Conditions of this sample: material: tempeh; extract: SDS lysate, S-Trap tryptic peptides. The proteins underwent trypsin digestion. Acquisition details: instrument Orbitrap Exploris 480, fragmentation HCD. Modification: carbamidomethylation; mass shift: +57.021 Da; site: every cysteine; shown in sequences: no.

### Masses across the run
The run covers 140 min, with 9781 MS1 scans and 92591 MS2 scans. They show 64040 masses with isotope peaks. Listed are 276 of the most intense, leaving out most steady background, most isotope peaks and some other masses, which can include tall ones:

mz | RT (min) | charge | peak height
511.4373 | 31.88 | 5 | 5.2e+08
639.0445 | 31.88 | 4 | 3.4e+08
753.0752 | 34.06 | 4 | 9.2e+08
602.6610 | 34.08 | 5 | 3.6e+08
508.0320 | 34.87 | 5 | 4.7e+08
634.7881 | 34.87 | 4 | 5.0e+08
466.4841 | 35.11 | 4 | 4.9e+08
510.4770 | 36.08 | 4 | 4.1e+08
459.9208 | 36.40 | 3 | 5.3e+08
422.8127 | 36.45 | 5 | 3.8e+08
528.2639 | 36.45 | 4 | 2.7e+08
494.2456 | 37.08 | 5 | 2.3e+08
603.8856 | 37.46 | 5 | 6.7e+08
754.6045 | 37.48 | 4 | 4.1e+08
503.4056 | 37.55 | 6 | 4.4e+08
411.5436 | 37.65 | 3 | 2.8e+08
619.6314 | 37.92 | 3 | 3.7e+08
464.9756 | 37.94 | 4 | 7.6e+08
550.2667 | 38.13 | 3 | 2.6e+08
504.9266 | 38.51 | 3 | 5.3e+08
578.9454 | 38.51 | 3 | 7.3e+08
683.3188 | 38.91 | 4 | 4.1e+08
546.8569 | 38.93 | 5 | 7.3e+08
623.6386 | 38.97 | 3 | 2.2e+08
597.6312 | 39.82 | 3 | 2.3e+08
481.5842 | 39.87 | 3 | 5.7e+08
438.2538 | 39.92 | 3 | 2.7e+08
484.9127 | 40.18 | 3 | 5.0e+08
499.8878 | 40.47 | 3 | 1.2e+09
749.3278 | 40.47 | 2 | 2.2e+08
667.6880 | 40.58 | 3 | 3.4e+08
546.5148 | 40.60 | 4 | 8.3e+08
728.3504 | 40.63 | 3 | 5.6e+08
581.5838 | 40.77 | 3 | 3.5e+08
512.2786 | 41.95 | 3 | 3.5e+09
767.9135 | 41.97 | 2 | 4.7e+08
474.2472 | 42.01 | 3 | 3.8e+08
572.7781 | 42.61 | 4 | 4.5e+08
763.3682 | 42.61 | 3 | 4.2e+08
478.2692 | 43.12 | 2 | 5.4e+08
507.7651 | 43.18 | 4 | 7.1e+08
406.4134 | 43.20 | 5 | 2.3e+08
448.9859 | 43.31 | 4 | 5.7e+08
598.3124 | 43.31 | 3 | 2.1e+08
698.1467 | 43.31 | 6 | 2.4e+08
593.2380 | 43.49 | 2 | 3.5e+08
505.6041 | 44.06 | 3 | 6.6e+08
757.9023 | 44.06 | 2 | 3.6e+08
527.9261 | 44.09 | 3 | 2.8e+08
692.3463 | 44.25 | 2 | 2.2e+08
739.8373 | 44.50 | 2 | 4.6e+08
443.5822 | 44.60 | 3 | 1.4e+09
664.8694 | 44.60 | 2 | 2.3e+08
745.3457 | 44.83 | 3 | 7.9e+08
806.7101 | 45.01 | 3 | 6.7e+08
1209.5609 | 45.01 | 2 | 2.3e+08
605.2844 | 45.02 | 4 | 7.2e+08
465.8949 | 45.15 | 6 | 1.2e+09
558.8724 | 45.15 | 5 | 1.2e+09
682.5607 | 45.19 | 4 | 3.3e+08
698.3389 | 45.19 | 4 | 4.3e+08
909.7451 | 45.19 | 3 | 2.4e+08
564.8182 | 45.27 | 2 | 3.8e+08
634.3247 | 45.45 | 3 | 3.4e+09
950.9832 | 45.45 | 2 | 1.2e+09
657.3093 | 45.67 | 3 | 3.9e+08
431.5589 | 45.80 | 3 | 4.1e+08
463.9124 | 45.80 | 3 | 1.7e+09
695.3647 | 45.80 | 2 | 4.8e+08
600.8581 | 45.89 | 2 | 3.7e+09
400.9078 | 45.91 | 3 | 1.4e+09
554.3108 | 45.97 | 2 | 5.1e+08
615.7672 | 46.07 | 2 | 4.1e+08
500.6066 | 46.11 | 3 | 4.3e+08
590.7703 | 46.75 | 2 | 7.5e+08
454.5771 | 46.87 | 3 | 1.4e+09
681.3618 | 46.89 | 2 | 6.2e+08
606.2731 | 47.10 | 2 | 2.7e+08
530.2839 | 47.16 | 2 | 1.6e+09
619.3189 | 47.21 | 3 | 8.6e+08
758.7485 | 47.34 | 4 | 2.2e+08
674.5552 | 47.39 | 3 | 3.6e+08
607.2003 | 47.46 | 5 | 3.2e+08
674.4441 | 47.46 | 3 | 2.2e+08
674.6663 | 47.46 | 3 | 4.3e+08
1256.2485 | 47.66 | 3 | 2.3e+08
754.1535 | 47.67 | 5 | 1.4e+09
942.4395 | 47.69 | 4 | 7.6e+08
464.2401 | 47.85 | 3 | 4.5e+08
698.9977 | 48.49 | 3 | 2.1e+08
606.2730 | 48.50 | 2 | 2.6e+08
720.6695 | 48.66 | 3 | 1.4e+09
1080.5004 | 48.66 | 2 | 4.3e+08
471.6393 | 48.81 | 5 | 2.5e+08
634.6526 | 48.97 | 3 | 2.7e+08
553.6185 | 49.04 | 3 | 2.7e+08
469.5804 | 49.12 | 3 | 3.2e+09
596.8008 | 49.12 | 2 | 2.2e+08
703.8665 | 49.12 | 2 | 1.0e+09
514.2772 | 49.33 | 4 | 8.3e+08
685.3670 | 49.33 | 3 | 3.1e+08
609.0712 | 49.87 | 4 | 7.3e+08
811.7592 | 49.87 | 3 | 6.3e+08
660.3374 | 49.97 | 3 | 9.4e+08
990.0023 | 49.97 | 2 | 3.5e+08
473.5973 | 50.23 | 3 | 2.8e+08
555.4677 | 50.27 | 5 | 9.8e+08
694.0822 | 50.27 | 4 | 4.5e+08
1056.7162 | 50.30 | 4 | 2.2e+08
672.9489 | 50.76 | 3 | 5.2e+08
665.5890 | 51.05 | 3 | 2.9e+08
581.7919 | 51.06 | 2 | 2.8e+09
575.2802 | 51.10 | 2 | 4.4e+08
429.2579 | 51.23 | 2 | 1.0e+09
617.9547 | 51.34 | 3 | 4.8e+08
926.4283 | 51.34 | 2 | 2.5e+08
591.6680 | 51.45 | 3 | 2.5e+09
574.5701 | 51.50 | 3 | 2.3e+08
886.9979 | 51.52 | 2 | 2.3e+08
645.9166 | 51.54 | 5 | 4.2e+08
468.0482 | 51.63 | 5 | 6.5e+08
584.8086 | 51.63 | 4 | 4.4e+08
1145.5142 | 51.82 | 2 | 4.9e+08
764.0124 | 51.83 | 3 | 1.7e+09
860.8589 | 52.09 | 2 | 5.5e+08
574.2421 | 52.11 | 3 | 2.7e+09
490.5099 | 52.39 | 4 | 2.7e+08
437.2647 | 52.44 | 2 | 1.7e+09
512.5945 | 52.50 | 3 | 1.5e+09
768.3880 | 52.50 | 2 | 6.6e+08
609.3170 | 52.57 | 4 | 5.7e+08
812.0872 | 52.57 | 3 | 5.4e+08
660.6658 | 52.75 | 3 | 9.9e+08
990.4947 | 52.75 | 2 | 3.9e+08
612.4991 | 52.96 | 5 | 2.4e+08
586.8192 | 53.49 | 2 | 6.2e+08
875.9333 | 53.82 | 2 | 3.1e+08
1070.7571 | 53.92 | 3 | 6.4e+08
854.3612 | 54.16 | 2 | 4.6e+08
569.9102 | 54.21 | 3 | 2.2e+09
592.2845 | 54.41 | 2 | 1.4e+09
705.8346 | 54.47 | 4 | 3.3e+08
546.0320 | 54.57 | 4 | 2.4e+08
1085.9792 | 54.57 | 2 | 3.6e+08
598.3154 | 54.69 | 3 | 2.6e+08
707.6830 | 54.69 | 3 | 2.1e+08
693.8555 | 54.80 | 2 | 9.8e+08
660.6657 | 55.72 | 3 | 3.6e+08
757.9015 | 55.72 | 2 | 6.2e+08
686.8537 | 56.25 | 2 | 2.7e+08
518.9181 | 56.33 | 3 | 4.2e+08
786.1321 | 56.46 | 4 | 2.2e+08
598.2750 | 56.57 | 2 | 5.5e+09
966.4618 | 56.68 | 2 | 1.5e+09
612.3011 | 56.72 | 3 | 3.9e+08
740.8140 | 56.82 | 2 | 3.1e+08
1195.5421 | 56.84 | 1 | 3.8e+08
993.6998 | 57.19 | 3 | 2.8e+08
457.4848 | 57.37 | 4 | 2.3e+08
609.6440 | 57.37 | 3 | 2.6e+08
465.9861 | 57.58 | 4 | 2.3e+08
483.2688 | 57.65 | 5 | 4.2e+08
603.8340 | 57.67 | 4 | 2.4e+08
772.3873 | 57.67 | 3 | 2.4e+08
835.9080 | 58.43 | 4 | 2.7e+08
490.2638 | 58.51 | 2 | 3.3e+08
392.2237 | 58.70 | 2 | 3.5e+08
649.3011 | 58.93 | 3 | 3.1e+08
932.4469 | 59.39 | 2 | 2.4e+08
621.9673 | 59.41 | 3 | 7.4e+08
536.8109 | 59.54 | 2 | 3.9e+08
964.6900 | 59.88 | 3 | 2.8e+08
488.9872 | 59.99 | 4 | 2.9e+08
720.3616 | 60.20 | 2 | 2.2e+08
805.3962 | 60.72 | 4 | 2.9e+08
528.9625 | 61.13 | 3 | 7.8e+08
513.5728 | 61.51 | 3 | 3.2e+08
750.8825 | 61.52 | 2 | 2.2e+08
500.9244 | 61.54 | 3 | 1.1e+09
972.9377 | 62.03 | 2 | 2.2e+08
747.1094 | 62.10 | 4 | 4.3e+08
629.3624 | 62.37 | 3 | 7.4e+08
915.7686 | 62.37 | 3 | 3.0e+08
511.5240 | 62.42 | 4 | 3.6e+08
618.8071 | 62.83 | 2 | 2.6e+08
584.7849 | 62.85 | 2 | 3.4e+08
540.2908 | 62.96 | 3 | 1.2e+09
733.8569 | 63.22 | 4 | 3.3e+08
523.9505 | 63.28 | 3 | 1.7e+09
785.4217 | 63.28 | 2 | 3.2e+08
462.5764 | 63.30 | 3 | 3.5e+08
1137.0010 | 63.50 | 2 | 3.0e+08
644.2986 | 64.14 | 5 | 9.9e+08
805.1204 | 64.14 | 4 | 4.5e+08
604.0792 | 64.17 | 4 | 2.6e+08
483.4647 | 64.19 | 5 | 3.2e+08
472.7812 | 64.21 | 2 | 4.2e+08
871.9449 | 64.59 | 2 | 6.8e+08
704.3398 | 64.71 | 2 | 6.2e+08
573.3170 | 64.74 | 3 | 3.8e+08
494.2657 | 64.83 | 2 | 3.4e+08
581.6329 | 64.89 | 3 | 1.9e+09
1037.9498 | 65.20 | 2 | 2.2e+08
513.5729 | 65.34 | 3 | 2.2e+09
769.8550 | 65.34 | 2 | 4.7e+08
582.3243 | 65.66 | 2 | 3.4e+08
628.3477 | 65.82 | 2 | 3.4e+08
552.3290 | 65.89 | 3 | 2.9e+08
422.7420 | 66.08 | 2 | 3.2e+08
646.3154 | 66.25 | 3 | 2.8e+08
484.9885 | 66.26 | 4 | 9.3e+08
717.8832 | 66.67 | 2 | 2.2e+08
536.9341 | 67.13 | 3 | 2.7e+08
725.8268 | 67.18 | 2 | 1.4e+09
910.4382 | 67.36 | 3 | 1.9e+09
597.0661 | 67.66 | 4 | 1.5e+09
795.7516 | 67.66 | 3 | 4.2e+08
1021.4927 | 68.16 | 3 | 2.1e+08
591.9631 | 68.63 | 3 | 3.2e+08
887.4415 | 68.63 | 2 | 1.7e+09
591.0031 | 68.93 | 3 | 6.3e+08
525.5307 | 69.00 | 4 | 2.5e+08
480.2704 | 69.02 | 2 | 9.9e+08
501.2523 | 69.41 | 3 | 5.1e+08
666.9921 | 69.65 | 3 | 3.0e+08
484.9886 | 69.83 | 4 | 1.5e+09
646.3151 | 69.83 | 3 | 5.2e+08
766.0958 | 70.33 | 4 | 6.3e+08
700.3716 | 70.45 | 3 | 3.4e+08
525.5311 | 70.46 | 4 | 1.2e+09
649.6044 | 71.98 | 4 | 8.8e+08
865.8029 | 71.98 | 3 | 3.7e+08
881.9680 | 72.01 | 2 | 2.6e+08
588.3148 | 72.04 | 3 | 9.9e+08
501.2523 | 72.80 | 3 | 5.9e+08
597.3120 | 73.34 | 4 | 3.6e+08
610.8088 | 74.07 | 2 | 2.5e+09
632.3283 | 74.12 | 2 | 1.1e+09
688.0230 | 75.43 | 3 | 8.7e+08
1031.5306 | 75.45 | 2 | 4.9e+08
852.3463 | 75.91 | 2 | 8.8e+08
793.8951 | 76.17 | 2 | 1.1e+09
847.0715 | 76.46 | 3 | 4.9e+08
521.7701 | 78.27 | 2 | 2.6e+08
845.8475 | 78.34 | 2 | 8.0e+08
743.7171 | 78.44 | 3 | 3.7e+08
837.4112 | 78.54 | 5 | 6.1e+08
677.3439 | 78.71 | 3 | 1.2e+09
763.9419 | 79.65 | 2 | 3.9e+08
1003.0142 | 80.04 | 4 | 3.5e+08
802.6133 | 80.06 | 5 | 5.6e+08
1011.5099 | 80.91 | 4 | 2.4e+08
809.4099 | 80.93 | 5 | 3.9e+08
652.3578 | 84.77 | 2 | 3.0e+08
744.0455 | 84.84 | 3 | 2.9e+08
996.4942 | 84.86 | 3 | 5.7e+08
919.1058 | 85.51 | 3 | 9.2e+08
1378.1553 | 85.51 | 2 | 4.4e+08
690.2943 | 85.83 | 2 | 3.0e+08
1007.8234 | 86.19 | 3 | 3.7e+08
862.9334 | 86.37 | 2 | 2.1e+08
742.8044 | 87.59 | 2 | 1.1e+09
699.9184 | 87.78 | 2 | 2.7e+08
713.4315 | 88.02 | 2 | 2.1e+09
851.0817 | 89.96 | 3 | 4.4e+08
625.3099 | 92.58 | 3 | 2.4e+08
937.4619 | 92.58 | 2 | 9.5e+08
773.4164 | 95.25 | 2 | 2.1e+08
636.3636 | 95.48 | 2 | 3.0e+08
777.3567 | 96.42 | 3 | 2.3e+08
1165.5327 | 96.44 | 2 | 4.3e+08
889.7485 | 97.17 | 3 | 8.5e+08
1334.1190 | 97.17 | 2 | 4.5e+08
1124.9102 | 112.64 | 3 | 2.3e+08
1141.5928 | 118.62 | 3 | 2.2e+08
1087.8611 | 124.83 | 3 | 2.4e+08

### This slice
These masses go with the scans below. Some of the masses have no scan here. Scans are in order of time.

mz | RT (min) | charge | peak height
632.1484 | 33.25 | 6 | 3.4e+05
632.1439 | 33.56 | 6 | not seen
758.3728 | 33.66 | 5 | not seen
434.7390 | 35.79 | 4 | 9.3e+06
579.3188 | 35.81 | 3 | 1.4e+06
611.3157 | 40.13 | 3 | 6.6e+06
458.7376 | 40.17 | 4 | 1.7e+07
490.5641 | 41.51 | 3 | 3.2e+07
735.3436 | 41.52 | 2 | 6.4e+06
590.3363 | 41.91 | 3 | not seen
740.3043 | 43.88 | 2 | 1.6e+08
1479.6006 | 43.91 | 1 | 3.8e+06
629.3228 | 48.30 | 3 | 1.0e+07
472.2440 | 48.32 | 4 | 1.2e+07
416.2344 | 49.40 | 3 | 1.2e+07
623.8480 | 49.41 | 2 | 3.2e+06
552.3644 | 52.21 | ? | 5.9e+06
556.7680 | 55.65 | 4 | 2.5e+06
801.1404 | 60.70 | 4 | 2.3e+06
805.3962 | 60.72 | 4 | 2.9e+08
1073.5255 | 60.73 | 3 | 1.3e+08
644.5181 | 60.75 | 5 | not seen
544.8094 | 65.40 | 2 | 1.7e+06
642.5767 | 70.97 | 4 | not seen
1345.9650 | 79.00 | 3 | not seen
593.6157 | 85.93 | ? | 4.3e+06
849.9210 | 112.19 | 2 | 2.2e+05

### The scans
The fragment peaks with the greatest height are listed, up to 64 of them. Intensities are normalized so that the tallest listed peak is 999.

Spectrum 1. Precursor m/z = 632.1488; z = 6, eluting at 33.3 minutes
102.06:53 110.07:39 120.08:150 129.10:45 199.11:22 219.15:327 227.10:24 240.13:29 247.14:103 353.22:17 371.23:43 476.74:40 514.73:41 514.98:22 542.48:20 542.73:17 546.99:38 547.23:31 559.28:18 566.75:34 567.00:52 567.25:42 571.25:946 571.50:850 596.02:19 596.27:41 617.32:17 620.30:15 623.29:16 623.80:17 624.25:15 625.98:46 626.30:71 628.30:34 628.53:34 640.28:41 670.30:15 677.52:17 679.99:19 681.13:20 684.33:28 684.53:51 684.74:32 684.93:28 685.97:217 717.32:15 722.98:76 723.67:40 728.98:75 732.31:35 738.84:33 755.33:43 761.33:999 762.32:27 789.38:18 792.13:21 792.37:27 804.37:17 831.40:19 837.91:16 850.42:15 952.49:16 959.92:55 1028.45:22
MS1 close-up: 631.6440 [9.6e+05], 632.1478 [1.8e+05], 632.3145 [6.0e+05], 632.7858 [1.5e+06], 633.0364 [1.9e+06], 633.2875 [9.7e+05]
Possible sequences: {"EKLPGVGGGNNNKEHAHTTTAPTTATNHPADQHEKK": "possible, 60%"}
Identified fragments:
a1 102.06
y1-H2O 129.10
b3 371.23
y8²⁺ 476.74
imm(H) 110.07
b2-H2O 240.13
y14²⁺ 789.38
b3-H2O 353.22
y8 952.49
y15²⁺ 837.91

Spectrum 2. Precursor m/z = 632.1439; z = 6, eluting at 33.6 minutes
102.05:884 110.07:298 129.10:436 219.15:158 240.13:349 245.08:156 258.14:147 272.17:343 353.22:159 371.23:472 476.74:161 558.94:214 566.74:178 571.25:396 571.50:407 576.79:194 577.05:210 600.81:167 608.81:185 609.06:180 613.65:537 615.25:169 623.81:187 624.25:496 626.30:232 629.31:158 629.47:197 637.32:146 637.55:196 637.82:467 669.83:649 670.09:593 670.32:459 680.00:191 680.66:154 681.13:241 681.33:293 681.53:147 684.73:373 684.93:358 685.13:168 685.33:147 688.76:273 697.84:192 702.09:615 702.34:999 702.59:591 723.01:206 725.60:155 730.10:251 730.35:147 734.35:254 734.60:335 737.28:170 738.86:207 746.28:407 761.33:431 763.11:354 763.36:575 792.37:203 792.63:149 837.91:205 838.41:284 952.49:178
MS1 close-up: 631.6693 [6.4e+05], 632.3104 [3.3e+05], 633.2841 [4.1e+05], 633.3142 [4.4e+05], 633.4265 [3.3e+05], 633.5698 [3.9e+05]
Possible sequences: {"EKLPGVGGGNNNKEHAHTTTAPTTATNHPADQHEKK": "possible, 60%"}
Identified fragments:
a1 102.05
b3 371.23
y1-H2O 129.10
b2-H2O 240.13
imm(H) 110.07
y7-NH3 838.41
y15³⁺ 558.94
y13²⁺ 738.86
y15²⁺ 837.91
p-NH3⁶⁺ iso1 629.47
y8 952.49
y8²⁺ 476.74
b3-H2O 353.22
p-NH3⁶⁺ 629.31
b2 258.14
y13-NH3²⁺ 730.35

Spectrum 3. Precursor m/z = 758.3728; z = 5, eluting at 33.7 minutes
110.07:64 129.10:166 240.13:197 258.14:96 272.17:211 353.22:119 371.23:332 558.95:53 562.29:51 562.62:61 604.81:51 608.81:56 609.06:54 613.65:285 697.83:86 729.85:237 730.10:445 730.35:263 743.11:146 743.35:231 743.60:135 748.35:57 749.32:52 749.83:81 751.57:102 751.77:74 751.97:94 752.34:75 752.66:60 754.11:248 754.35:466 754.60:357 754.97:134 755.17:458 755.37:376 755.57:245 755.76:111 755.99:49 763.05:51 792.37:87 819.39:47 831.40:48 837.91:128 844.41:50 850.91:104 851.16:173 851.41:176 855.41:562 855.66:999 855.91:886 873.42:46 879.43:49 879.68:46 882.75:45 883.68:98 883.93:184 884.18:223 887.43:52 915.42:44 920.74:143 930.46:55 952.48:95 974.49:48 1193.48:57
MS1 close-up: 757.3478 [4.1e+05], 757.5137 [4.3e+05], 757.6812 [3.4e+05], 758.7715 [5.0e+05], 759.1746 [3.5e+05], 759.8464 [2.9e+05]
Possible sequences: {"EKLPGVGGGNNNKEHAHTTTAPTTATNHPADQHEKK": "possible, 60%"}
Identified fragments:
p-NH3⁵⁺ iso1 755.17
p-NH3⁵⁺ iso2 755.37
b3 371.23
y13-NH3²⁺ 730.35
p-NH3⁵⁺ iso3 755.57
y13-H2O²⁺ 729.85
b2-H2O 240.13
y1-H2O 129.10
p-NH3⁵⁺ 754.97
y15²⁺ 837.91
b3-H2O 353.22
b2 258.14
y8 952.48
imm(H) 110.07
y15³⁺ 558.95
y18²⁺ 974.49
y16²⁺ 873.42

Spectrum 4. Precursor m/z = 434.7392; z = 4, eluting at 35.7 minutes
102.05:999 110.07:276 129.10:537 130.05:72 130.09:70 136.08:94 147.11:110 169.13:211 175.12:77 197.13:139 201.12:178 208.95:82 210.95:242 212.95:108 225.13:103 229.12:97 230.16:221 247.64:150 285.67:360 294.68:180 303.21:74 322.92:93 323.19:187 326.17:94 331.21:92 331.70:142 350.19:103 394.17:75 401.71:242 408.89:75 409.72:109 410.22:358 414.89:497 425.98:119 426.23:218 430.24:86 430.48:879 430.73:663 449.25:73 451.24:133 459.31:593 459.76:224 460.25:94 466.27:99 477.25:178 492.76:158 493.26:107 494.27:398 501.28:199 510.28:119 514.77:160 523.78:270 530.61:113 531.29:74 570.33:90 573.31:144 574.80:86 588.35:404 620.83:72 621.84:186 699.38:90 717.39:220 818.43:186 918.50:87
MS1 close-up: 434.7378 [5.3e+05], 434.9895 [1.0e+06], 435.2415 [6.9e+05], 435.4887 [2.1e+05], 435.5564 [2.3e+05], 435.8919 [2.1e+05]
Possible sequences: {"KEVHPVEVTEEGVRK": "confident, 99%"}
Identified fragments:
imm(E) 102.05
p-NH3⁴⁺ 430.48
p-NH3⁴⁺ iso1 430.73
y4 459.31
y1-H2O 129.10
y11³⁺ 414.89
y5 588.35
b4 494.27
y5-H2O²⁺ 285.67
b7²⁺ 410.22
imm(H) 110.07
y9²⁺ 523.78
b7-NH3²⁺ 401.71
b8²⁺ 459.76
y4²⁺ 230.16
y6 717.39
int. PV-CO 169.13
b9-H2O²⁺ 501.28
y11²⁺ 621.84
y7 818.43
y5²⁺ 294.68
b4-NH3 477.25
int. VT 201.12
y9-H2O²⁺ 514.77
b4²⁺ 247.64
y10²⁺ 573.31
int. PV 197.13
b8-NH3²⁺ 451.24
b9²⁺ 510.28
b14³⁺ 530.61
y1 147.11
y7²⁺ 409.72
y6-H2O²⁺ 350.19
a4 466.27
int. EV 229.12
int. PVE 326.17
y5-H2O 570.33
y6-H2O 699.38
b8 918.50
p-H2O⁴⁺ 430.24
b10²⁺ 574.80
y2 303.21
y1-NH3 130.09

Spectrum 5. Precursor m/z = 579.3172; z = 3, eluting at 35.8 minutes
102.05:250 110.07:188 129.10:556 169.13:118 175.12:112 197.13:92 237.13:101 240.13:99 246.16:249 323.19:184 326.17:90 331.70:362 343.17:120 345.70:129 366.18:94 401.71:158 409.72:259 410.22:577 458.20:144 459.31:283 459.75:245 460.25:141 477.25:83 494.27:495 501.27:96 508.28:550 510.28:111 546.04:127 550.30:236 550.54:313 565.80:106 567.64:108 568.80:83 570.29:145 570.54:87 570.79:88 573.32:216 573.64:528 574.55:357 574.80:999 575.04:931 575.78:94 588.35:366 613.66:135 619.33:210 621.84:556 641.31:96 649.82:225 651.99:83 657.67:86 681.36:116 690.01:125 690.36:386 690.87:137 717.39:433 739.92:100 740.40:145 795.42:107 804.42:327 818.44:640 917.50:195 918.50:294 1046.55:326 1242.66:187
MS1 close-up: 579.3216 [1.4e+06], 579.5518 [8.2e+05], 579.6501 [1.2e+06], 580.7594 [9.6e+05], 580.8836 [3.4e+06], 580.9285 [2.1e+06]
Same neutral mass as scan 4, at another charge and at about the same time. Recurring here: scan 4's b8²⁺, b9²⁺, b10²⁺, y5, y6, y7, y7²⁺ and y11²⁺.
Possible sequences: {"KEVHPVEVTEEGVRK": "confident, 99%"}
Identified fragments:
b10²⁺ 574.80
y7 818.44
b7²⁺ 410.22
y1-H2O 129.10
y11²⁺ 621.84
p-NH3³⁺ 573.64
b4 494.27
y6 717.39
y12²⁺ 690.36
y5 588.35
y14²⁺ 804.42
y9 1046.55
b8 918.50
y7²⁺ 409.72
imm(E) 102.05
b8²⁺ 459.75
y8 917.50
imm(H) 110.07
y11 1242.66
b7-NH3²⁺ 401.71
b6²⁺ 345.70
int. PV-CO 169.13
y12-H2O²⁺ 681.36
b9²⁺ 510.28
b14²⁺ 795.42
b10-H2O²⁺ 565.80
int. VH 237.13
b2-H2O 240.13
b9-H2O²⁺ 501.27
int. EVH 366.18
int. PV 197.13
int. PVE 326.17
b4-NH3 477.25

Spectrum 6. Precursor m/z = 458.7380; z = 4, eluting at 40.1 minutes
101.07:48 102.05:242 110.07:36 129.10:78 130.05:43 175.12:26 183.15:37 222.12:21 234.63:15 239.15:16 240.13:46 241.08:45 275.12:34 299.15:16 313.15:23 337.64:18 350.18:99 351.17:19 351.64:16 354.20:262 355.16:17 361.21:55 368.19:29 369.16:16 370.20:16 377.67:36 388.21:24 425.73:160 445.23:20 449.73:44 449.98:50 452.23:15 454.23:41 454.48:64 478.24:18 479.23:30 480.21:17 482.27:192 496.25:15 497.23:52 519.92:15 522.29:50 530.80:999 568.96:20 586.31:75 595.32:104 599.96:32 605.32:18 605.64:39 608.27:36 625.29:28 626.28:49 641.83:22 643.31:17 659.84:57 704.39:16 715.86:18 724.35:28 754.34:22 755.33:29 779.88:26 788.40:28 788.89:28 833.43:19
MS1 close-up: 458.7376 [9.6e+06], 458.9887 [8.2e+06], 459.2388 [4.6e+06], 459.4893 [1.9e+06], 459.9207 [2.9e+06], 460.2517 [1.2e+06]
Possible sequences: {"QKQEEEPLEVQRYR": "confident, 99%"}
Identified fragments:
y8²⁺ 530.80
y8³⁺ 354.20
imm(E) 102.05
y7²⁺ 482.27
y6²⁺ 425.73
y9²⁺ 595.32
y9-H2O²⁺ 586.31
p-NH3⁴⁺ 454.48
y10²⁺ 659.84
y5²⁺ 361.21
b4-NH3 497.23
y8-NH3²⁺ 522.29
b5-NH3 626.28
a1 101.07
b2-NH3 240.13
p-H2O⁴⁺ 454.23
b6-H2O²⁺ 377.67
b6-NH3 755.33
b3-NH3 368.19
b5-H2O 625.29
y12²⁺ 788.40
y11²⁺ 724.35
y1 175.12
y12-NH3²⁺ 779.88
b5-H2O²⁺ 313.15
b6-H2O 754.34
y6-NH3 833.43
y4-NH3 605.32
b5 643.31
y5-NH3 704.39
b2-H2O 239.15
b4-H2O 496.25

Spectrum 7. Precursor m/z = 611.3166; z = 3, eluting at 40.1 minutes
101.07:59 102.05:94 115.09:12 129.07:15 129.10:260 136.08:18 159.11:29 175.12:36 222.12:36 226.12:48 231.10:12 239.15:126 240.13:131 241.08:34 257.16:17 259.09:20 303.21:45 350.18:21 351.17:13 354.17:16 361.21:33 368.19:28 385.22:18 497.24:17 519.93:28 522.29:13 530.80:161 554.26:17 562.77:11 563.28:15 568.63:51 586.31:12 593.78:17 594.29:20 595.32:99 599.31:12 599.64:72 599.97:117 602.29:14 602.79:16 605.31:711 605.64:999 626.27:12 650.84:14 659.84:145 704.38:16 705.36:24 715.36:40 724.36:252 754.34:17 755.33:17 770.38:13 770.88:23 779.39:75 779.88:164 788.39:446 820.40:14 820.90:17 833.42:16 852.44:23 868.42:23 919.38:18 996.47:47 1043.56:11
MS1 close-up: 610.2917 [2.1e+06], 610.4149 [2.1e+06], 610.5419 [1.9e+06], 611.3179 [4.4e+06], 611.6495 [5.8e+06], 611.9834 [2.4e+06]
The same neutral mass as scan 6, at another charge and at about the same time. Shared peaks include scan 6's y1, y5²⁺, y8²⁺, y9²⁺, y10²⁺, y11²⁺ and y12²⁺.
Possible sequences: {"QKQEEEPLEVQRYR": "confident, 99%"}
Identified fragments:
p-NH3³⁺ 605.64
p-H2O³⁺ 605.31
y12²⁺ 788.39
y11²⁺ 724.36
y12-NH3²⁺ 779.88
y8²⁺ 530.80
y10²⁺ 659.84
b2-NH3 240.13
b2-H2O 239.15
y9²⁺ 595.32
imm(E) 102.05
y12-H2O²⁺ 779.39
a1 101.07
y13³⁺ 568.63
y11-H2O²⁺ 715.36
y1 175.12
int. EE-H2O 241.08
y5²⁺ 361.21
b3-NH3 368.19
y13²⁺ 852.44
int. EE 259.09
imm(Y) 136.08
b3 385.22
b6-H2O 754.34
b2 257.16
b13-NH3²⁺ 820.90
b4-NH3 497.24
y6-NH3 833.42
y5-NH3 704.38
y10-H2O²⁺ 650.84
b13-H2O²⁺ 820.40
y8-NH3²⁺ 522.29
int. EE-CO 231.10
y9-H2O²⁺ 586.31
b5-NH3 626.27
y8-NH3 1043.56

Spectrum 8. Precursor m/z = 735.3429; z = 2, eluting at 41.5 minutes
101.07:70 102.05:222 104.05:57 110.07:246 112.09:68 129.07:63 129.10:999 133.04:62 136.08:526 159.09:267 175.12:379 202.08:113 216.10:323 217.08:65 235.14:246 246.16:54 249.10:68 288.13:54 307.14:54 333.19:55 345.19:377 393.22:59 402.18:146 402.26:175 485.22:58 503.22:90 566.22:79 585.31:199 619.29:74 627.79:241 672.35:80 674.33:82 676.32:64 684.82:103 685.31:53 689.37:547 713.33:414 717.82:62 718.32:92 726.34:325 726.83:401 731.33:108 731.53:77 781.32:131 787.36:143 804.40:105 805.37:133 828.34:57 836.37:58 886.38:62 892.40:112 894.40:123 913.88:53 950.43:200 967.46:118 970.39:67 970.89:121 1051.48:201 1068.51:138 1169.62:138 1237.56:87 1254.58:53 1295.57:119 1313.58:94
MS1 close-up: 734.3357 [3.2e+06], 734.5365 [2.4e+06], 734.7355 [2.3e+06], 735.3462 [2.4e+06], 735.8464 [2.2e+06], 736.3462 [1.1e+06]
Possible sequences: {"TNWTYDSAEARR": "confident, 99%"}
Identified fragments:
y6 689.37
imm(Y) 136.08
p-NH3²⁺ 726.83
y1 175.12
y6²⁺ 345.19
p-H2O²⁺ 726.34
b2 216.10
imm(W) 159.09
y10²⁺ 627.79
imm(E) 102.05
y9-NH3 1051.48
y8-NH3 950.43
y5-NH3 585.31
y3 402.26
b3 402.18
y7-NH3 787.36
y9 1068.51
b6 781.32
b11 1295.57
y8 967.46
y7 804.40
y11²⁺ 684.82
b4 503.22
y10-NH3 1237.56
y6-NH3 672.35
int. WTYD 566.22
y10-NH3²⁺ 619.29
imm(R-NH3) 112.09
b4-H2O 485.22
int. WT 288.13
y10 1254.58

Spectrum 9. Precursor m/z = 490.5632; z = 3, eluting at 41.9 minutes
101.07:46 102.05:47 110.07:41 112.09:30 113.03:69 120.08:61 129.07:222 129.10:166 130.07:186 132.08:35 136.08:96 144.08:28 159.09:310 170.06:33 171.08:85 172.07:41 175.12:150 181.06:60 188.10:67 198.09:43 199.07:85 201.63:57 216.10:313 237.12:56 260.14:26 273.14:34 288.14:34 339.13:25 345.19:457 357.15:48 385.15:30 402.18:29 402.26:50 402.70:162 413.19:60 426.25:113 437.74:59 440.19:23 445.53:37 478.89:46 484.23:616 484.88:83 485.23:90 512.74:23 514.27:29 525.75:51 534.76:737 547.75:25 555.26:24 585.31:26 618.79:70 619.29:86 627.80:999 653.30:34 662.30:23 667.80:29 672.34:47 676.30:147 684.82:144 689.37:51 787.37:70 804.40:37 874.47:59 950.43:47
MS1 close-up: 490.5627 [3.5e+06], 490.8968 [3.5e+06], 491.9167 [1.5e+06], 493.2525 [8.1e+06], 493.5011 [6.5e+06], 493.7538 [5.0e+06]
Same neutral mass as scan 8, at another charge and at about the same time. Shared peaks include scan 8's b3, y1, y3, y6, y6²⁺, y7, y10²⁺ and y11²⁺.
Possible sequences: {"TNWTYDSAEARR": "confident, 99%"}
Identified fragments:
y10²⁺ 627.80
y9²⁺ 534.76
y8²⁺ 484.23
y6²⁺ 345.19
b2 216.10
imm(W) 159.09
y7²⁺ 402.70
y1 175.12
y11-NH3²⁺ 676.30
y11²⁺ 684.82
imm(Y) 136.08
y10-NH3²⁺ 619.29
b2-NH3 199.07
p-NH3³⁺ 484.88
y10-H2O²⁺ 618.79
y7-NH3 787.37
a2 188.10
y3²⁺ 201.63
y9-H2O²⁺ 525.75
y6 689.37
y3 402.26
imm(E) 102.05
y8-NH3 950.43
y6-NH3 672.34
b2-H2O 198.09
y7 804.40
int. WT 288.14
imm(R-NH3) 112.09
b3-NH3 385.15
y4-NH3 514.27
b3 402.18
int. WT-CO 260.14
y5-NH3 585.31

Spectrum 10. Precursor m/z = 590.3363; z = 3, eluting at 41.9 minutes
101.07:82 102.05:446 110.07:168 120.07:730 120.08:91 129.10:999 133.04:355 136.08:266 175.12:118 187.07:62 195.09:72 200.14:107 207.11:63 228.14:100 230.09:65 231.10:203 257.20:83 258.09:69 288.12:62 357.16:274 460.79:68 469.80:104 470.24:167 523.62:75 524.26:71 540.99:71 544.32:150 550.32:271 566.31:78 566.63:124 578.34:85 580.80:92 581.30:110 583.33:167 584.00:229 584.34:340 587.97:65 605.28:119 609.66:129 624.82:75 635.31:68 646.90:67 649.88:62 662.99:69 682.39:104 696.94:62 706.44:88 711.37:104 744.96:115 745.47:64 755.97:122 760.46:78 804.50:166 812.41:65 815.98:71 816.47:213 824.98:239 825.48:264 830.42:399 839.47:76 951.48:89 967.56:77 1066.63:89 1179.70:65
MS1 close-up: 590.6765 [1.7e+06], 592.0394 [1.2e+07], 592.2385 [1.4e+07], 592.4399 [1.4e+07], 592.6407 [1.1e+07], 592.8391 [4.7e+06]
Possible sequences: {"CPVLIVKKPKPTTGET picked at isotope +1": "confident, 99%"}
Identified fragments:
y1 120.07
y1-H2O 102.05
y8 830.42
a1 133.04
p-NH3³⁺ 584.34
b3 357.16
b15²⁺ iso1 825.48
b15²⁺ 824.98
p-H2O³⁺ 584.00
b15-NH3²⁺ 816.47
y2-H2O 231.10
b4 470.24
b5 583.33
y15²⁺ 804.50
y14²⁺ 755.97
y6 605.28
b6 682.39
b8²⁺ 469.80
y13²⁺ 706.44
int. KK 257.20
b14²⁺ 760.46
b15-H2O²⁺ 815.98
b2 258.09
b8-H2O²⁺ 460.79
y8-H2O 812.41
a2 230.09
y3-H2O 288.12
y12²⁺ 649.88
int. GE 187.07

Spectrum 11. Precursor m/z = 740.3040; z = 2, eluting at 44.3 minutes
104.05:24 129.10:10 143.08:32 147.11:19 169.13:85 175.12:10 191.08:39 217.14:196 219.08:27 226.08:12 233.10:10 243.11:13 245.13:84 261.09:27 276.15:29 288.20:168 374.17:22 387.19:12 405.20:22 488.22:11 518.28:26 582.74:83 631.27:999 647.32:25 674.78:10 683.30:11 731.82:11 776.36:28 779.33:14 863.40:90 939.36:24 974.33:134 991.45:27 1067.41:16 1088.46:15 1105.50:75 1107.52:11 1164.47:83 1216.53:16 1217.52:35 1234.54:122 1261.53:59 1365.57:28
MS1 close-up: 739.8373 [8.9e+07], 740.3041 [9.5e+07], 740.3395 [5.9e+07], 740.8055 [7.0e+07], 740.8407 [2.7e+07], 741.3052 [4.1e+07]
Possible sequences: {"SMPPQCSCEDIR": "confident, 99%"}
Identified fragments:
y10²⁺ 631.27
y2 288.20
y9²⁺ 582.74
y9 1164.47
y10 1261.53
a2 191.08
b2 219.08
imm(M) 104.05
y7 939.36
y6 779.33
y1 175.12
Probable co-eluting peptide: IMENQSEELEEK (2+), giving y1 147.11, b2 245.13, y2 276.15, b3 374.17, y3 405.20, b4 488.22, y4 518.28, y5 647.32, y6 776.36, y7 863.40, y8 991.45, y9 1105.50, y10 1234.54, y11 1365.57

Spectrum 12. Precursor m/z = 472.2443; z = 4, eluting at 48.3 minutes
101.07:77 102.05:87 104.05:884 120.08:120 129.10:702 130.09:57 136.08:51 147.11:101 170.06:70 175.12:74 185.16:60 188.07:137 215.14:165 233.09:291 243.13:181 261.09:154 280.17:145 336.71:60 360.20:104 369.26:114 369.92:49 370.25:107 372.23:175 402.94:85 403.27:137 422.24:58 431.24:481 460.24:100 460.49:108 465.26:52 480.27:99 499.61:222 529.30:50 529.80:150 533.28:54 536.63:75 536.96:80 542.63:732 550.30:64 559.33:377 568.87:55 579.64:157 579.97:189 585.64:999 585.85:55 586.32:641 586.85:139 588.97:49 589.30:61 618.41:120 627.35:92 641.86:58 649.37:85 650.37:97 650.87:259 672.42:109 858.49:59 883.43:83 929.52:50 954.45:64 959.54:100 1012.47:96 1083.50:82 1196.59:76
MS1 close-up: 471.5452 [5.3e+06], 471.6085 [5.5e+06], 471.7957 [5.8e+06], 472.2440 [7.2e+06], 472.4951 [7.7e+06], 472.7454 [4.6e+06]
Possible sequences: {"MEESRPGAVADALKAANR": "confident, 99%"}
Identified fragments:
y17³⁺ 585.64
imm(M) 104.05
y16³⁺ 542.63
y4 431.24
y5 559.33
a2 233.09
y15³⁺ 499.61
y7²⁺ 372.23
b2 261.09
y5²⁺ 280.17
y6 672.42
y3 360.20
y13²⁺ 627.35
imm(E) 102.05
y1 175.12
y6²⁺ 336.71
y8 858.49
b16³⁺ 533.28
y9²⁺ 465.26
y9 929.52
Probable co-eluting peptide: RLVVSKNKPLVVQFQK (4+), giving y1 147.11, b3 369.26, y3 422.24, y4 550.30, y5 649.37

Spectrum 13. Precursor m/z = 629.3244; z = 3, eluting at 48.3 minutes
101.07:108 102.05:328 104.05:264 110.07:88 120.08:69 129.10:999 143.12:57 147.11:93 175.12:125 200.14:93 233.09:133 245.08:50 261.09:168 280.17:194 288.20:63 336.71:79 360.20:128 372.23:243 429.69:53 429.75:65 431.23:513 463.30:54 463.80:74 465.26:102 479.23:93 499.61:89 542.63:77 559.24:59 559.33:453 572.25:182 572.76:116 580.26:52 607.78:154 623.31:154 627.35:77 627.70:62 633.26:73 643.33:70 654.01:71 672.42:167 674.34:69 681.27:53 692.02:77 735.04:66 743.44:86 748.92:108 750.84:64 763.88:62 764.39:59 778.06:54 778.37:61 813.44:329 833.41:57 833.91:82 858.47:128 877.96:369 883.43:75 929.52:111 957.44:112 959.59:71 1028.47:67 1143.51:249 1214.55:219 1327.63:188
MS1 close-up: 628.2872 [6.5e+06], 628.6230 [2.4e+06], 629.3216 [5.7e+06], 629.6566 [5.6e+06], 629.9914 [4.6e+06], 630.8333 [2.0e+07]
Same neutral mass as scan 12, in a different charge state and at about the same time. Recurring here: that scan's y6²⁺, y7²⁺, y8, y9, y9²⁺, y13²⁺, y15³⁺ and y16³⁺.
Possible sequences: {"MEESRPGAVADALKAANR": "confident, 99%"}
Identified fragments:
y4 431.23
y5 559.33
y17²⁺ 877.96
y16²⁺ 813.44
imm(E) 102.05
imm(M) 104.05
b11 1143.51
y7²⁺ 372.23
b12 1214.55
y5²⁺ 280.17
b13 1327.63
b11²⁺ 572.25
b2 261.09
y6 672.42
b12²⁺ 607.78
p-H2O³⁺ 623.31
a2 233.09
y8 858.47
y3 360.20
y1 175.12
b9 957.44
y9 929.52
y15²⁺ 748.92
y9²⁺ 465.26
b9²⁺ 479.23
int. KA 200.14
y15³⁺ 499.61
y7 743.44
y6²⁺ 336.71
y13²⁺ 627.35
y16³⁺ 542.63
b5 633.26
b10 1028.47
b15²⁺ 763.88
b8²⁺ 429.69

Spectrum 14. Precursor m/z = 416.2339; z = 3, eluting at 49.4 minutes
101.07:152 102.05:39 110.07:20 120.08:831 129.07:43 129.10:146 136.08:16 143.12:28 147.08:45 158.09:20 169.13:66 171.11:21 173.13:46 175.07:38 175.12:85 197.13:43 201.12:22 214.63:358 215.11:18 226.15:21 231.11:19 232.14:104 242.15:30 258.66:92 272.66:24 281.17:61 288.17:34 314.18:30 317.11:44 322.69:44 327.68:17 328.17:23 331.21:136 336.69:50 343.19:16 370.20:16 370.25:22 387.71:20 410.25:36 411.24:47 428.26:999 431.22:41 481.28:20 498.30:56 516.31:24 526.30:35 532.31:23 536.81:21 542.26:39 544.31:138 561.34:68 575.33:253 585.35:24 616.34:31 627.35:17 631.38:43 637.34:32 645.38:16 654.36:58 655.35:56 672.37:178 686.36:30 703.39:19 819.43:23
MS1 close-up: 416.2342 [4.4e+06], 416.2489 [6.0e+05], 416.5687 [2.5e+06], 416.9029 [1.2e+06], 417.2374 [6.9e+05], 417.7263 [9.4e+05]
Possible sequences: {"SSKAGLQFPVGR": "confident, 99%"}
Identified fragments:
y4 428.26
imm(F) 120.08
y4²⁺ 214.63
y5 575.33
b7 672.37
imm(Q) 101.07
b6 544.31
y3 331.21
y2 232.14
y1 175.12
int. PV-CO 169.13
b7-H2O 654.36
b7-NH3 655.35
b7²⁺ 336.69
y4-NH3 411.24
a2 147.08
int. AG 129.07
int. PV 197.13
b5 431.22
b2 175.07
y4-H2O 410.25
b6-H2O 526.30
y5²⁺ 288.17
y3-NH3 314.18
y6-NH3 686.36
int. LQ 242.15
int. GL-CO 143.12
a6 516.31
b6²⁺ 272.66
b8 819.43
b7-NH3²⁺ 328.17
int. KAGL 370.25
int. GL 171.11
y10²⁺ 536.81
y1-NH3 158.09
y6 703.39
y2-NH3 215.11
b7-H2O²⁺ 327.68

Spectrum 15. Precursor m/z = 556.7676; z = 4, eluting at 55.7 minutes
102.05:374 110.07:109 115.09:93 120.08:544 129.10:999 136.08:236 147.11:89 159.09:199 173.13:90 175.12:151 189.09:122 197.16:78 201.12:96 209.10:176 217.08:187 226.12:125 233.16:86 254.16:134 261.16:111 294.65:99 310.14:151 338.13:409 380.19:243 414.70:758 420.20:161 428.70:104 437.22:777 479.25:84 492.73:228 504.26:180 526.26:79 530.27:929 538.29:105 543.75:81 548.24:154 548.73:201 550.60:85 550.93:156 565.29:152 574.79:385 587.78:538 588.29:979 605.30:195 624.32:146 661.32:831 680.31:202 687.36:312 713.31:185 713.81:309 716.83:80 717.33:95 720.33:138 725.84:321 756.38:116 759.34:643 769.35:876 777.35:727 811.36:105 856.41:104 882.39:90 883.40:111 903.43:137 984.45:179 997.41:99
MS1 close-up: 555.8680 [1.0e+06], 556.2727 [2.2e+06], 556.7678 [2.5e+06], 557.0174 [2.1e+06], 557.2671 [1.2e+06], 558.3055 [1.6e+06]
Possible sequences: {"AHPGGPAVSEFDWGTGETPRR": "probable, 90%"}
Identified fragments:
b7 588.29
y9²⁺ 530.27
y13²⁺ 769.35
y11²⁺ 661.32
imm(F) 120.08
y10²⁺ 587.78
imm(E) 102.05
y12²⁺ 725.84
b8 687.36
imm(W) 159.09
b2 209.10
b5 420.20
y1 175.12
b10 903.43
int. GPA 226.12
b9-H2O 756.38
imm(H) 110.07
b7²⁺ 294.65
y12-NH3²⁺ 717.33
y12-H2O²⁺ 716.83

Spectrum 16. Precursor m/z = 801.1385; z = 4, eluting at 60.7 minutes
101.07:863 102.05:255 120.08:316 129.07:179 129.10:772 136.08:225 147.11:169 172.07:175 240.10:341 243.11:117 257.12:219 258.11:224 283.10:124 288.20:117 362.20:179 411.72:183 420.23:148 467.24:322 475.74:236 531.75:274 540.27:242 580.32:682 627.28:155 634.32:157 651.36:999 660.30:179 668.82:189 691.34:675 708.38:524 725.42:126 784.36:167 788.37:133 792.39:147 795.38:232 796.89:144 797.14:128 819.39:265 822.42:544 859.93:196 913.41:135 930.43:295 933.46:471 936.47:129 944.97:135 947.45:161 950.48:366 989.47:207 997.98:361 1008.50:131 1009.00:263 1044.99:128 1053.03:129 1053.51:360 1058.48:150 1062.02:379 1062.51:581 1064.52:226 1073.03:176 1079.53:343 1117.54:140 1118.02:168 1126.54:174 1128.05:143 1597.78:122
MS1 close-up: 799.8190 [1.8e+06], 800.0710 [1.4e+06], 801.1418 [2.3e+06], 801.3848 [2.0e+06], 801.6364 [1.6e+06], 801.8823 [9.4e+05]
Possible sequences: {"RFYLAGNQEQEFLKYQQQ(-17.03)QQGGSQSQK": "possible, 45%", "RFYLAGNQEQEFLKYQQ(-17.03)QQQGGSQSQK": "unlikely, 25%"}
Identified fragments (best match):
b5 651.36
imm(Q) 101.07
y1-H2O 129.10
b4 580.32
y7 691.34
b9-NH3 1062.51
b7 822.42
b6 708.38
y16²⁺ 933.46
y18²⁺ 1062.02
b8 950.48
y17²⁺ 997.98
y18-NH3²⁺ 1053.51
b9 1079.53
int. QQ(-17.03) 240.10
b3 467.24
imm(F) 120.08
y9-NH3 930.43
b9-NH3²⁺ 531.75
y8 819.39
b16²⁺ iso1 1009.00
imm(E) 102.05
b9²⁺ 540.27
b8²⁺ 475.74
imm(Y) 136.08
int. QE 258.11
int. QQ 257.12
y17-NH3²⁺ 989.47
y15²⁺ 859.93
b11²⁺ 668.82
b7²⁺ 411.72
int. AG 129.07
y3 362.20
b11-NH3²⁺ 660.30
int. GN 172.07
y19²⁺ 1126.54
y1 147.11
y19-NH3²⁺ 1118.02
y9 947.45
y6 634.32
y10 1058.48
p-NH3⁴⁺ 796.89
b18²⁺ 1128.05
y19-H2O²⁺ 1117.54
b16²⁺ 1008.50
p-NH3⁴⁺ iso1 797.14
int. NQ 243.11

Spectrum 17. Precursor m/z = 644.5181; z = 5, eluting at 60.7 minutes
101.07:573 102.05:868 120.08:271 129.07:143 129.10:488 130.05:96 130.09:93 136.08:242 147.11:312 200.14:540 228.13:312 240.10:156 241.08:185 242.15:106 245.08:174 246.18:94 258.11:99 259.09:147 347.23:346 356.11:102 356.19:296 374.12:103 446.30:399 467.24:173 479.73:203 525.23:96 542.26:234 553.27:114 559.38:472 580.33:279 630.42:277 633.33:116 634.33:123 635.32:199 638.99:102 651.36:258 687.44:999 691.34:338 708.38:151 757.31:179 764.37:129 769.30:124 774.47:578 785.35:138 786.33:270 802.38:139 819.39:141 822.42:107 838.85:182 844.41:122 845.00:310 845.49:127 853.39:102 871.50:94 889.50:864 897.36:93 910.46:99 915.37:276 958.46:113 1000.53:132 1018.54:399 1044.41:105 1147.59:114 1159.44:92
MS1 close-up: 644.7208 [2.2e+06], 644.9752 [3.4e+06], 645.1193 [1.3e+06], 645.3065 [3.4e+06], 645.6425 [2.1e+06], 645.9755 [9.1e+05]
Possible sequences: {"RFYLAGNQEQEFLKYQQQQQGGSQSQK": "probable, 90%"}
Identified fragments:
imm(E) 102.05
imm(Q) 101.07
y1-H2O 129.10
y7 691.34
y1 147.11
b4 580.33
imm(F) 120.08
b5 651.36
imm(Y) 136.08
b3 467.24
b6 708.38
y8 819.39
y8-NH3 802.38
b7 822.42
y1-NH3 130.09
Probable co-eluting peptide: NLQGENEEEDSGAIVTVK (3+), giving b2 228.13, y2 246.18, y3 347.23, b3 356.19, y4 446.30, b5 542.26, y5 559.38, y6 630.42, y7 687.44, y8 774.47, b7 785.35, y9 889.50, y10 1018.54, y11 1147.59

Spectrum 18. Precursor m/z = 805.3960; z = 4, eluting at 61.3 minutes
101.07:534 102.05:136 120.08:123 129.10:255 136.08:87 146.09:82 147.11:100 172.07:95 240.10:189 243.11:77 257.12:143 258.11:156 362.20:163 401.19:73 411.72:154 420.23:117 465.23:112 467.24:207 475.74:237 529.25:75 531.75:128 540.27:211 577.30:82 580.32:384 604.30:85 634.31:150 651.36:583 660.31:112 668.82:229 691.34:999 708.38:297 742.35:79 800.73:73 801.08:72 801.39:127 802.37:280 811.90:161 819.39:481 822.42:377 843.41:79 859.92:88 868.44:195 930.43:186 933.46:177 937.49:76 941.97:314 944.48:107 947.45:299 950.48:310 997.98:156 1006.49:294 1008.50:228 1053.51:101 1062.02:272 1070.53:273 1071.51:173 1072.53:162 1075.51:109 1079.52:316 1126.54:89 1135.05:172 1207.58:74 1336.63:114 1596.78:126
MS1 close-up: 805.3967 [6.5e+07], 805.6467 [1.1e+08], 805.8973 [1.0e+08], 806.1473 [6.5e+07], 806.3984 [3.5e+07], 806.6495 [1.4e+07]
Same neutral mass as scan 17, in a different charge state. Recurring here: scan 17's b3, b4, b5, b6, b7, y1, y7 and y8.
Possible sequences: {"RFYLAGNQEQEFLKYQQQQQGGSQSQK": "confident, 99%"}
Identified fragments:
y7 691.34
b5 651.36
imm(Q) 101.07
y8 819.39
b4 580.32
b7 822.42
b9 1079.52
y16²⁺ 941.97
b8 950.48
y9 947.45
b6 708.38
y17²⁺ 1006.49
y8-NH3 802.37
y18²⁺ 1070.53
y18-NH3²⁺ 1062.02
y1-H2O 129.10
b8²⁺ 475.74
b11²⁺ 668.82
b16²⁺ 1008.50
b9²⁺ 540.27
b3 467.24
y15²⁺ 868.44
int. QE-H2O 240.10
y9-NH3 930.43
b8-NH3 933.46
y19²⁺ 1135.05
y3 362.20
b17²⁺ 1072.53
y14²⁺ 811.90
int. QE 258.11
y17-NH3²⁺ 997.98
b7²⁺ 411.72
y6 634.31
int. QQ 257.12
imm(E) 102.05
b9-NH3²⁺ 531.75
b13 1596.78
imm(F) 120.08
b11 1336.63
b11-NH3²⁺ 660.31
y9-H2O²⁺ 465.23
y10 1075.51
b15²⁺ 944.48
y1 147.11
int. GN 172.07
y19-NH3²⁺ 1126.54
y15-NH3²⁺ 859.92
imm(Y) 136.08
b10²⁺ 604.30
y5 577.30
b12²⁺ 742.35
b20³⁺ 843.41
int. NQ 243.11
y10-H2O²⁺ 529.25
b10 1207.58
b19³⁺ 800.73
y8-H2O²⁺ 401.19

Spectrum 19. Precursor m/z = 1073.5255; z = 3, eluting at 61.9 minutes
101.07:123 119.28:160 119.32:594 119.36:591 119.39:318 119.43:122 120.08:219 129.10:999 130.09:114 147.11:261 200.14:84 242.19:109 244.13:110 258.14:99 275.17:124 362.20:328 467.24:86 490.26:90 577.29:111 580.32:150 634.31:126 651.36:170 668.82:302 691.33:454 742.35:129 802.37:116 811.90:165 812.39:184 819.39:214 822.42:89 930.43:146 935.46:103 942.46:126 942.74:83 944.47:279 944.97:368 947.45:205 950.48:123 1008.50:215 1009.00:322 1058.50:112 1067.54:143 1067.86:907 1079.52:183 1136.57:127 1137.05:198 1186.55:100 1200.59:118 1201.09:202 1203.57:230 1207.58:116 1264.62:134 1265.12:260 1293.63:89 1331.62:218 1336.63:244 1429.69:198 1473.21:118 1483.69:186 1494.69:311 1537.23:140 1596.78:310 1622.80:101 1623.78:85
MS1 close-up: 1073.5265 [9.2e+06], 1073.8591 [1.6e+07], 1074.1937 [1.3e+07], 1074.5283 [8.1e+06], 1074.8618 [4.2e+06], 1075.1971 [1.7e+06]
The same neutral mass as scan 18, in a different charge state. Recurring here: scan 18's y1, y3, y5, y6, y7, y8, y9 and y14²⁺.
Possible sequences: {"RFYLAGNQEQEFLKYQQQQQGGSQSQK": "confident, 99%"}
Identified fragments:
y1-H2O 129.10
p-NH3³⁺ 1067.86
y7 691.33
b15²⁺ iso1 944.97
y3 362.20
b16²⁺ iso1 1009.00
y13 1494.69
b13 1596.78
b11²⁺ 668.82
b15²⁺ 944.47
y1 147.11
b20²⁺ iso1 1265.12
b11 1336.63
y11 1203.57
imm(F) 120.08
y12 1331.62
b16²⁺ 1008.50
y8 819.39
y9 947.45
b19²⁺ iso1 1201.09
b12 1483.69
y14²⁺ iso1 812.39
b9 1079.52
b5 651.36
y14²⁺ 811.90
b4 580.32
y9-NH3 930.43
b20²⁺ 1264.62
b12²⁺ 742.35
b18²⁺ 1136.57
y6 634.31
y2 275.17
imm(Q) 101.07
b8 950.48
b19²⁺ 1200.59
y8-NH3 802.37
b10 1207.58
y1-NH3 130.09
y10-NH3 1058.50
y5 577.29
int. LK 242.19
b15-H2O²⁺ 935.46
y14 1622.80
y11-NH3 1186.55
y2-NH3 258.14
y4 490.26
b7 822.42
b3 467.24

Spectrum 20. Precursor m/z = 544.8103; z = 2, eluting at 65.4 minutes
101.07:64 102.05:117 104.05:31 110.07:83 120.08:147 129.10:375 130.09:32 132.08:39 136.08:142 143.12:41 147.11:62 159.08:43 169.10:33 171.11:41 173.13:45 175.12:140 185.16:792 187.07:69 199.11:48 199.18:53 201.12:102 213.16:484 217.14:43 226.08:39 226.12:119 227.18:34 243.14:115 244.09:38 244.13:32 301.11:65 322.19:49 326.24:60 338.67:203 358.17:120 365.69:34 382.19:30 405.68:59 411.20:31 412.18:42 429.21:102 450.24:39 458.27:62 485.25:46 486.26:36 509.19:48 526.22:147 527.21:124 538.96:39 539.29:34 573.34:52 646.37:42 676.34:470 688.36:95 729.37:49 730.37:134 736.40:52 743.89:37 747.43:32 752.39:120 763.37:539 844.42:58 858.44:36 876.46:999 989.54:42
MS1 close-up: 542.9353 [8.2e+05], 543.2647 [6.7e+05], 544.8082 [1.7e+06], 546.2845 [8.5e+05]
Possible sequences: {"VILSPEQFR": "confident, 99%"}
Identified fragments:
y7 876.46
a2 185.16
y6 763.37
b2 213.16
y5 676.34
y5²⁺ 338.67
imm(F) 120.08
y1 175.12
imm(E) 102.05
int. LS 201.12
imm(Q) 101.07
b3 326.24
int. IL-CO 199.18
y2 322.19
int. LS-CO 173.13
y8 989.54
y3 450.24
y7-H2O 858.44
int. IL 227.18
y6²⁺ 382.19

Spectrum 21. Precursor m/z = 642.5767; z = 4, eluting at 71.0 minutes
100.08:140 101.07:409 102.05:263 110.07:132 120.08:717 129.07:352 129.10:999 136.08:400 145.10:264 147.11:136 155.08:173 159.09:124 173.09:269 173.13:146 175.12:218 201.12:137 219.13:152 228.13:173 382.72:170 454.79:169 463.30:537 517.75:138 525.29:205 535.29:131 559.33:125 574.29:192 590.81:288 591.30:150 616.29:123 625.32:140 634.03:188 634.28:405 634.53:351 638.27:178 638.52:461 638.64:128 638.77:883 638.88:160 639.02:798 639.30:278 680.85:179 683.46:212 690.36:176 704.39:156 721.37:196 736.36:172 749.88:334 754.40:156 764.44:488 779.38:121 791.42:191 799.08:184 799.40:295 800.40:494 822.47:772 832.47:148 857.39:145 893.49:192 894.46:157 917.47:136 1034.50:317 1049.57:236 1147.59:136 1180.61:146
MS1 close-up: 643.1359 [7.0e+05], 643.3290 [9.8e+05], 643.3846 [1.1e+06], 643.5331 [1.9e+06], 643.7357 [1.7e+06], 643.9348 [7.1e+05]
Possible sequences: {"ATYTLRDDGTINVLNETWSGGKR": "probable, 90%"}
Identified fragments:
imm(Y) 136.08
y9 1034.50
b2 173.09
a2 145.10
imm(E) 102.05
y1 175.12
y10²⁺ 574.29
y7 791.42
y21³⁺ 799.08
y12²⁺ 680.85
y6 690.36
b2-H2O 155.08
y9²⁺ 517.75
y10 1147.59
imm(W) 159.09
Probable co-eluting peptide: GAAPGHANTLGRPGVNFGGTTVMGVEPLHELR (5+), giving b2 129.07, y6 764.44, y7 893.49, y9 1049.57, y10 1180.61

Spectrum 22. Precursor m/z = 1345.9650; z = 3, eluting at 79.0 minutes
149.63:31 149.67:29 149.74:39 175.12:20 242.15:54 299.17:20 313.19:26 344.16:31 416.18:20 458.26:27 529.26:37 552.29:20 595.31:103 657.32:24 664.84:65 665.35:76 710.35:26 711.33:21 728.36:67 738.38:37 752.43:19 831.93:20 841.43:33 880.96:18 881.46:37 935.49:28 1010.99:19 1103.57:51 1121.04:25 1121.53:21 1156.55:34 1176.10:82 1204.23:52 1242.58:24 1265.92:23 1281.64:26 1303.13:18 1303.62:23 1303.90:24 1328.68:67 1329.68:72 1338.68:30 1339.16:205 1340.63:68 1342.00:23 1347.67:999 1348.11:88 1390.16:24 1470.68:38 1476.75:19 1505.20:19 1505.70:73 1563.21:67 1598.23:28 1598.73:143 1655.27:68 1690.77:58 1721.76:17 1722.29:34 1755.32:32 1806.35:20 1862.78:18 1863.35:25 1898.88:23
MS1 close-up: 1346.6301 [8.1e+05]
Possible sequences: {"GAIADTQAIADACSSGHVAGYSGDVWFPQPAPKDHPWR": "probable, 90%"}
Identified fragments:
y4 595.31
y11²⁺ iso1 665.35
y11 iso1 1329.68
b33-NH3²⁺ 1655.27
b8 728.36
y11 1328.68
y11²⁺ 664.84
b3 242.15
y9 1103.57
y12²⁺ 738.38
y14²⁺ iso1 881.46
b6 529.26
b9 841.43
y7 935.49
y29²⁺ 1598.23
y5 710.35
b4 313.19
b7 657.32
b8-NH3 711.33
y1 175.12
int. ADTQ 416.18
y9²⁺ 552.29
y27²⁺ 1505.20
y14²⁺ 880.96

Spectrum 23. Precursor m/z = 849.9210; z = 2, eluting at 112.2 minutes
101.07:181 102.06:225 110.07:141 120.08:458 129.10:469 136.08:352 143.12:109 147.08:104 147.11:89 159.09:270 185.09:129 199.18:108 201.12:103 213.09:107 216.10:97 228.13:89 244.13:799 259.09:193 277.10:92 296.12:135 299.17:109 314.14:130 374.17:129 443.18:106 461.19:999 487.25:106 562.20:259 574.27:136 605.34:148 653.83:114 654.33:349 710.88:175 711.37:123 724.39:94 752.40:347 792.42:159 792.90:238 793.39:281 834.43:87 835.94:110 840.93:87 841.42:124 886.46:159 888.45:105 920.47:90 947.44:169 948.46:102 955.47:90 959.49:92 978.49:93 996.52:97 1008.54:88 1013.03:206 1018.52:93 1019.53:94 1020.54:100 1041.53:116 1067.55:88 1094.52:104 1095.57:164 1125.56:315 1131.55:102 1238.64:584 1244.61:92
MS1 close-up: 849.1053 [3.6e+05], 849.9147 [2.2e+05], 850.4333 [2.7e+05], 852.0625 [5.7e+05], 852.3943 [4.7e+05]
Possible sequences: {"KESLFFPFELPSEE": "probable, 85%"}
Identified fragments:
y4 461.19
b10 1238.64
imm(F) 120.08
b6 752.40
b9 1125.56
imm(E) 102.06
y2-H2O 259.09
y8 947.44
b5 605.34
y5 574.27
int. PSE-H2O 296.12
int. PSE 314.14
int. PFE 374.17
y4-H2O 443.18
int. PFEL 487.25
y9 1094.52
b8 996.52
b8-H2O 978.49
y2 277.10

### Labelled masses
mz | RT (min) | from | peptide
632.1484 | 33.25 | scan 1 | EKLPGVGGGNNNKEHAHTTTAPTTATNHPADQHEKK (uncertain)
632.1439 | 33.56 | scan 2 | EKLPGVGGGNNNKEHAHTTTAPTTATNHPADQHEKK (uncertain)
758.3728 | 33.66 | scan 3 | EKLPGVGGGNNNKEHAHTTTAPTTATNHPADQHEKK (uncertain)
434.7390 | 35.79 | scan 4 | KEVHPVEVTEEGVRK
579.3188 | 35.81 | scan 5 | KEVHPVEVTEEGVRK
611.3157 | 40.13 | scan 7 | QKQEEEPLEVQRYR
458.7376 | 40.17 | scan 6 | QKQEEEPLEVQRYR
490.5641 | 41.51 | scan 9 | TNWTYDSAEARR
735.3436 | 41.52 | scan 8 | TNWTYDSAEARR
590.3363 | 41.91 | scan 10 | CPVLIVKKPKPTTGET picked at isotope +1
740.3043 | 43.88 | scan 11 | SMPPQCSCEDIR
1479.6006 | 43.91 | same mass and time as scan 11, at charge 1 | SMPPQCSCEDIR
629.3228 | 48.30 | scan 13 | MEESRPGAVADALKAANR
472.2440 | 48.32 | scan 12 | MEESRPGAVADALKAANR
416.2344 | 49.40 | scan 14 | SSKAGLQFPVGR
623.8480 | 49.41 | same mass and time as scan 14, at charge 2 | SSKAGLQFPVGR
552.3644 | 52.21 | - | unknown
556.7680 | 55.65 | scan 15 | AHPGGPAVSEFDWGTGETPRR
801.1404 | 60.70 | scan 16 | RFYLAGNQEQEFLKYQQQ(-17.03)QQGGSQSQK (only a guess)
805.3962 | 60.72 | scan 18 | RFYLAGNQEQEFLKYQQQQQGGSQSQK
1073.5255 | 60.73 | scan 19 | RFYLAGNQEQEFLKYQQQQQGGSQSQK
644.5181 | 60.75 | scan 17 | RFYLAGNQEQEFLKYQQQQQGGSQSQK
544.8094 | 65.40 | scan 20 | VILSPEQFR
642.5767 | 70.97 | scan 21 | ATYTLRDDGTINVLNETWSGGKR
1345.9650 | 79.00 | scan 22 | GAIADTQAIADACSSGHVAGYSGDVWFPQPAPKDHPWR
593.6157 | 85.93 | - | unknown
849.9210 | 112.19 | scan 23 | KESLFFPFELPSEE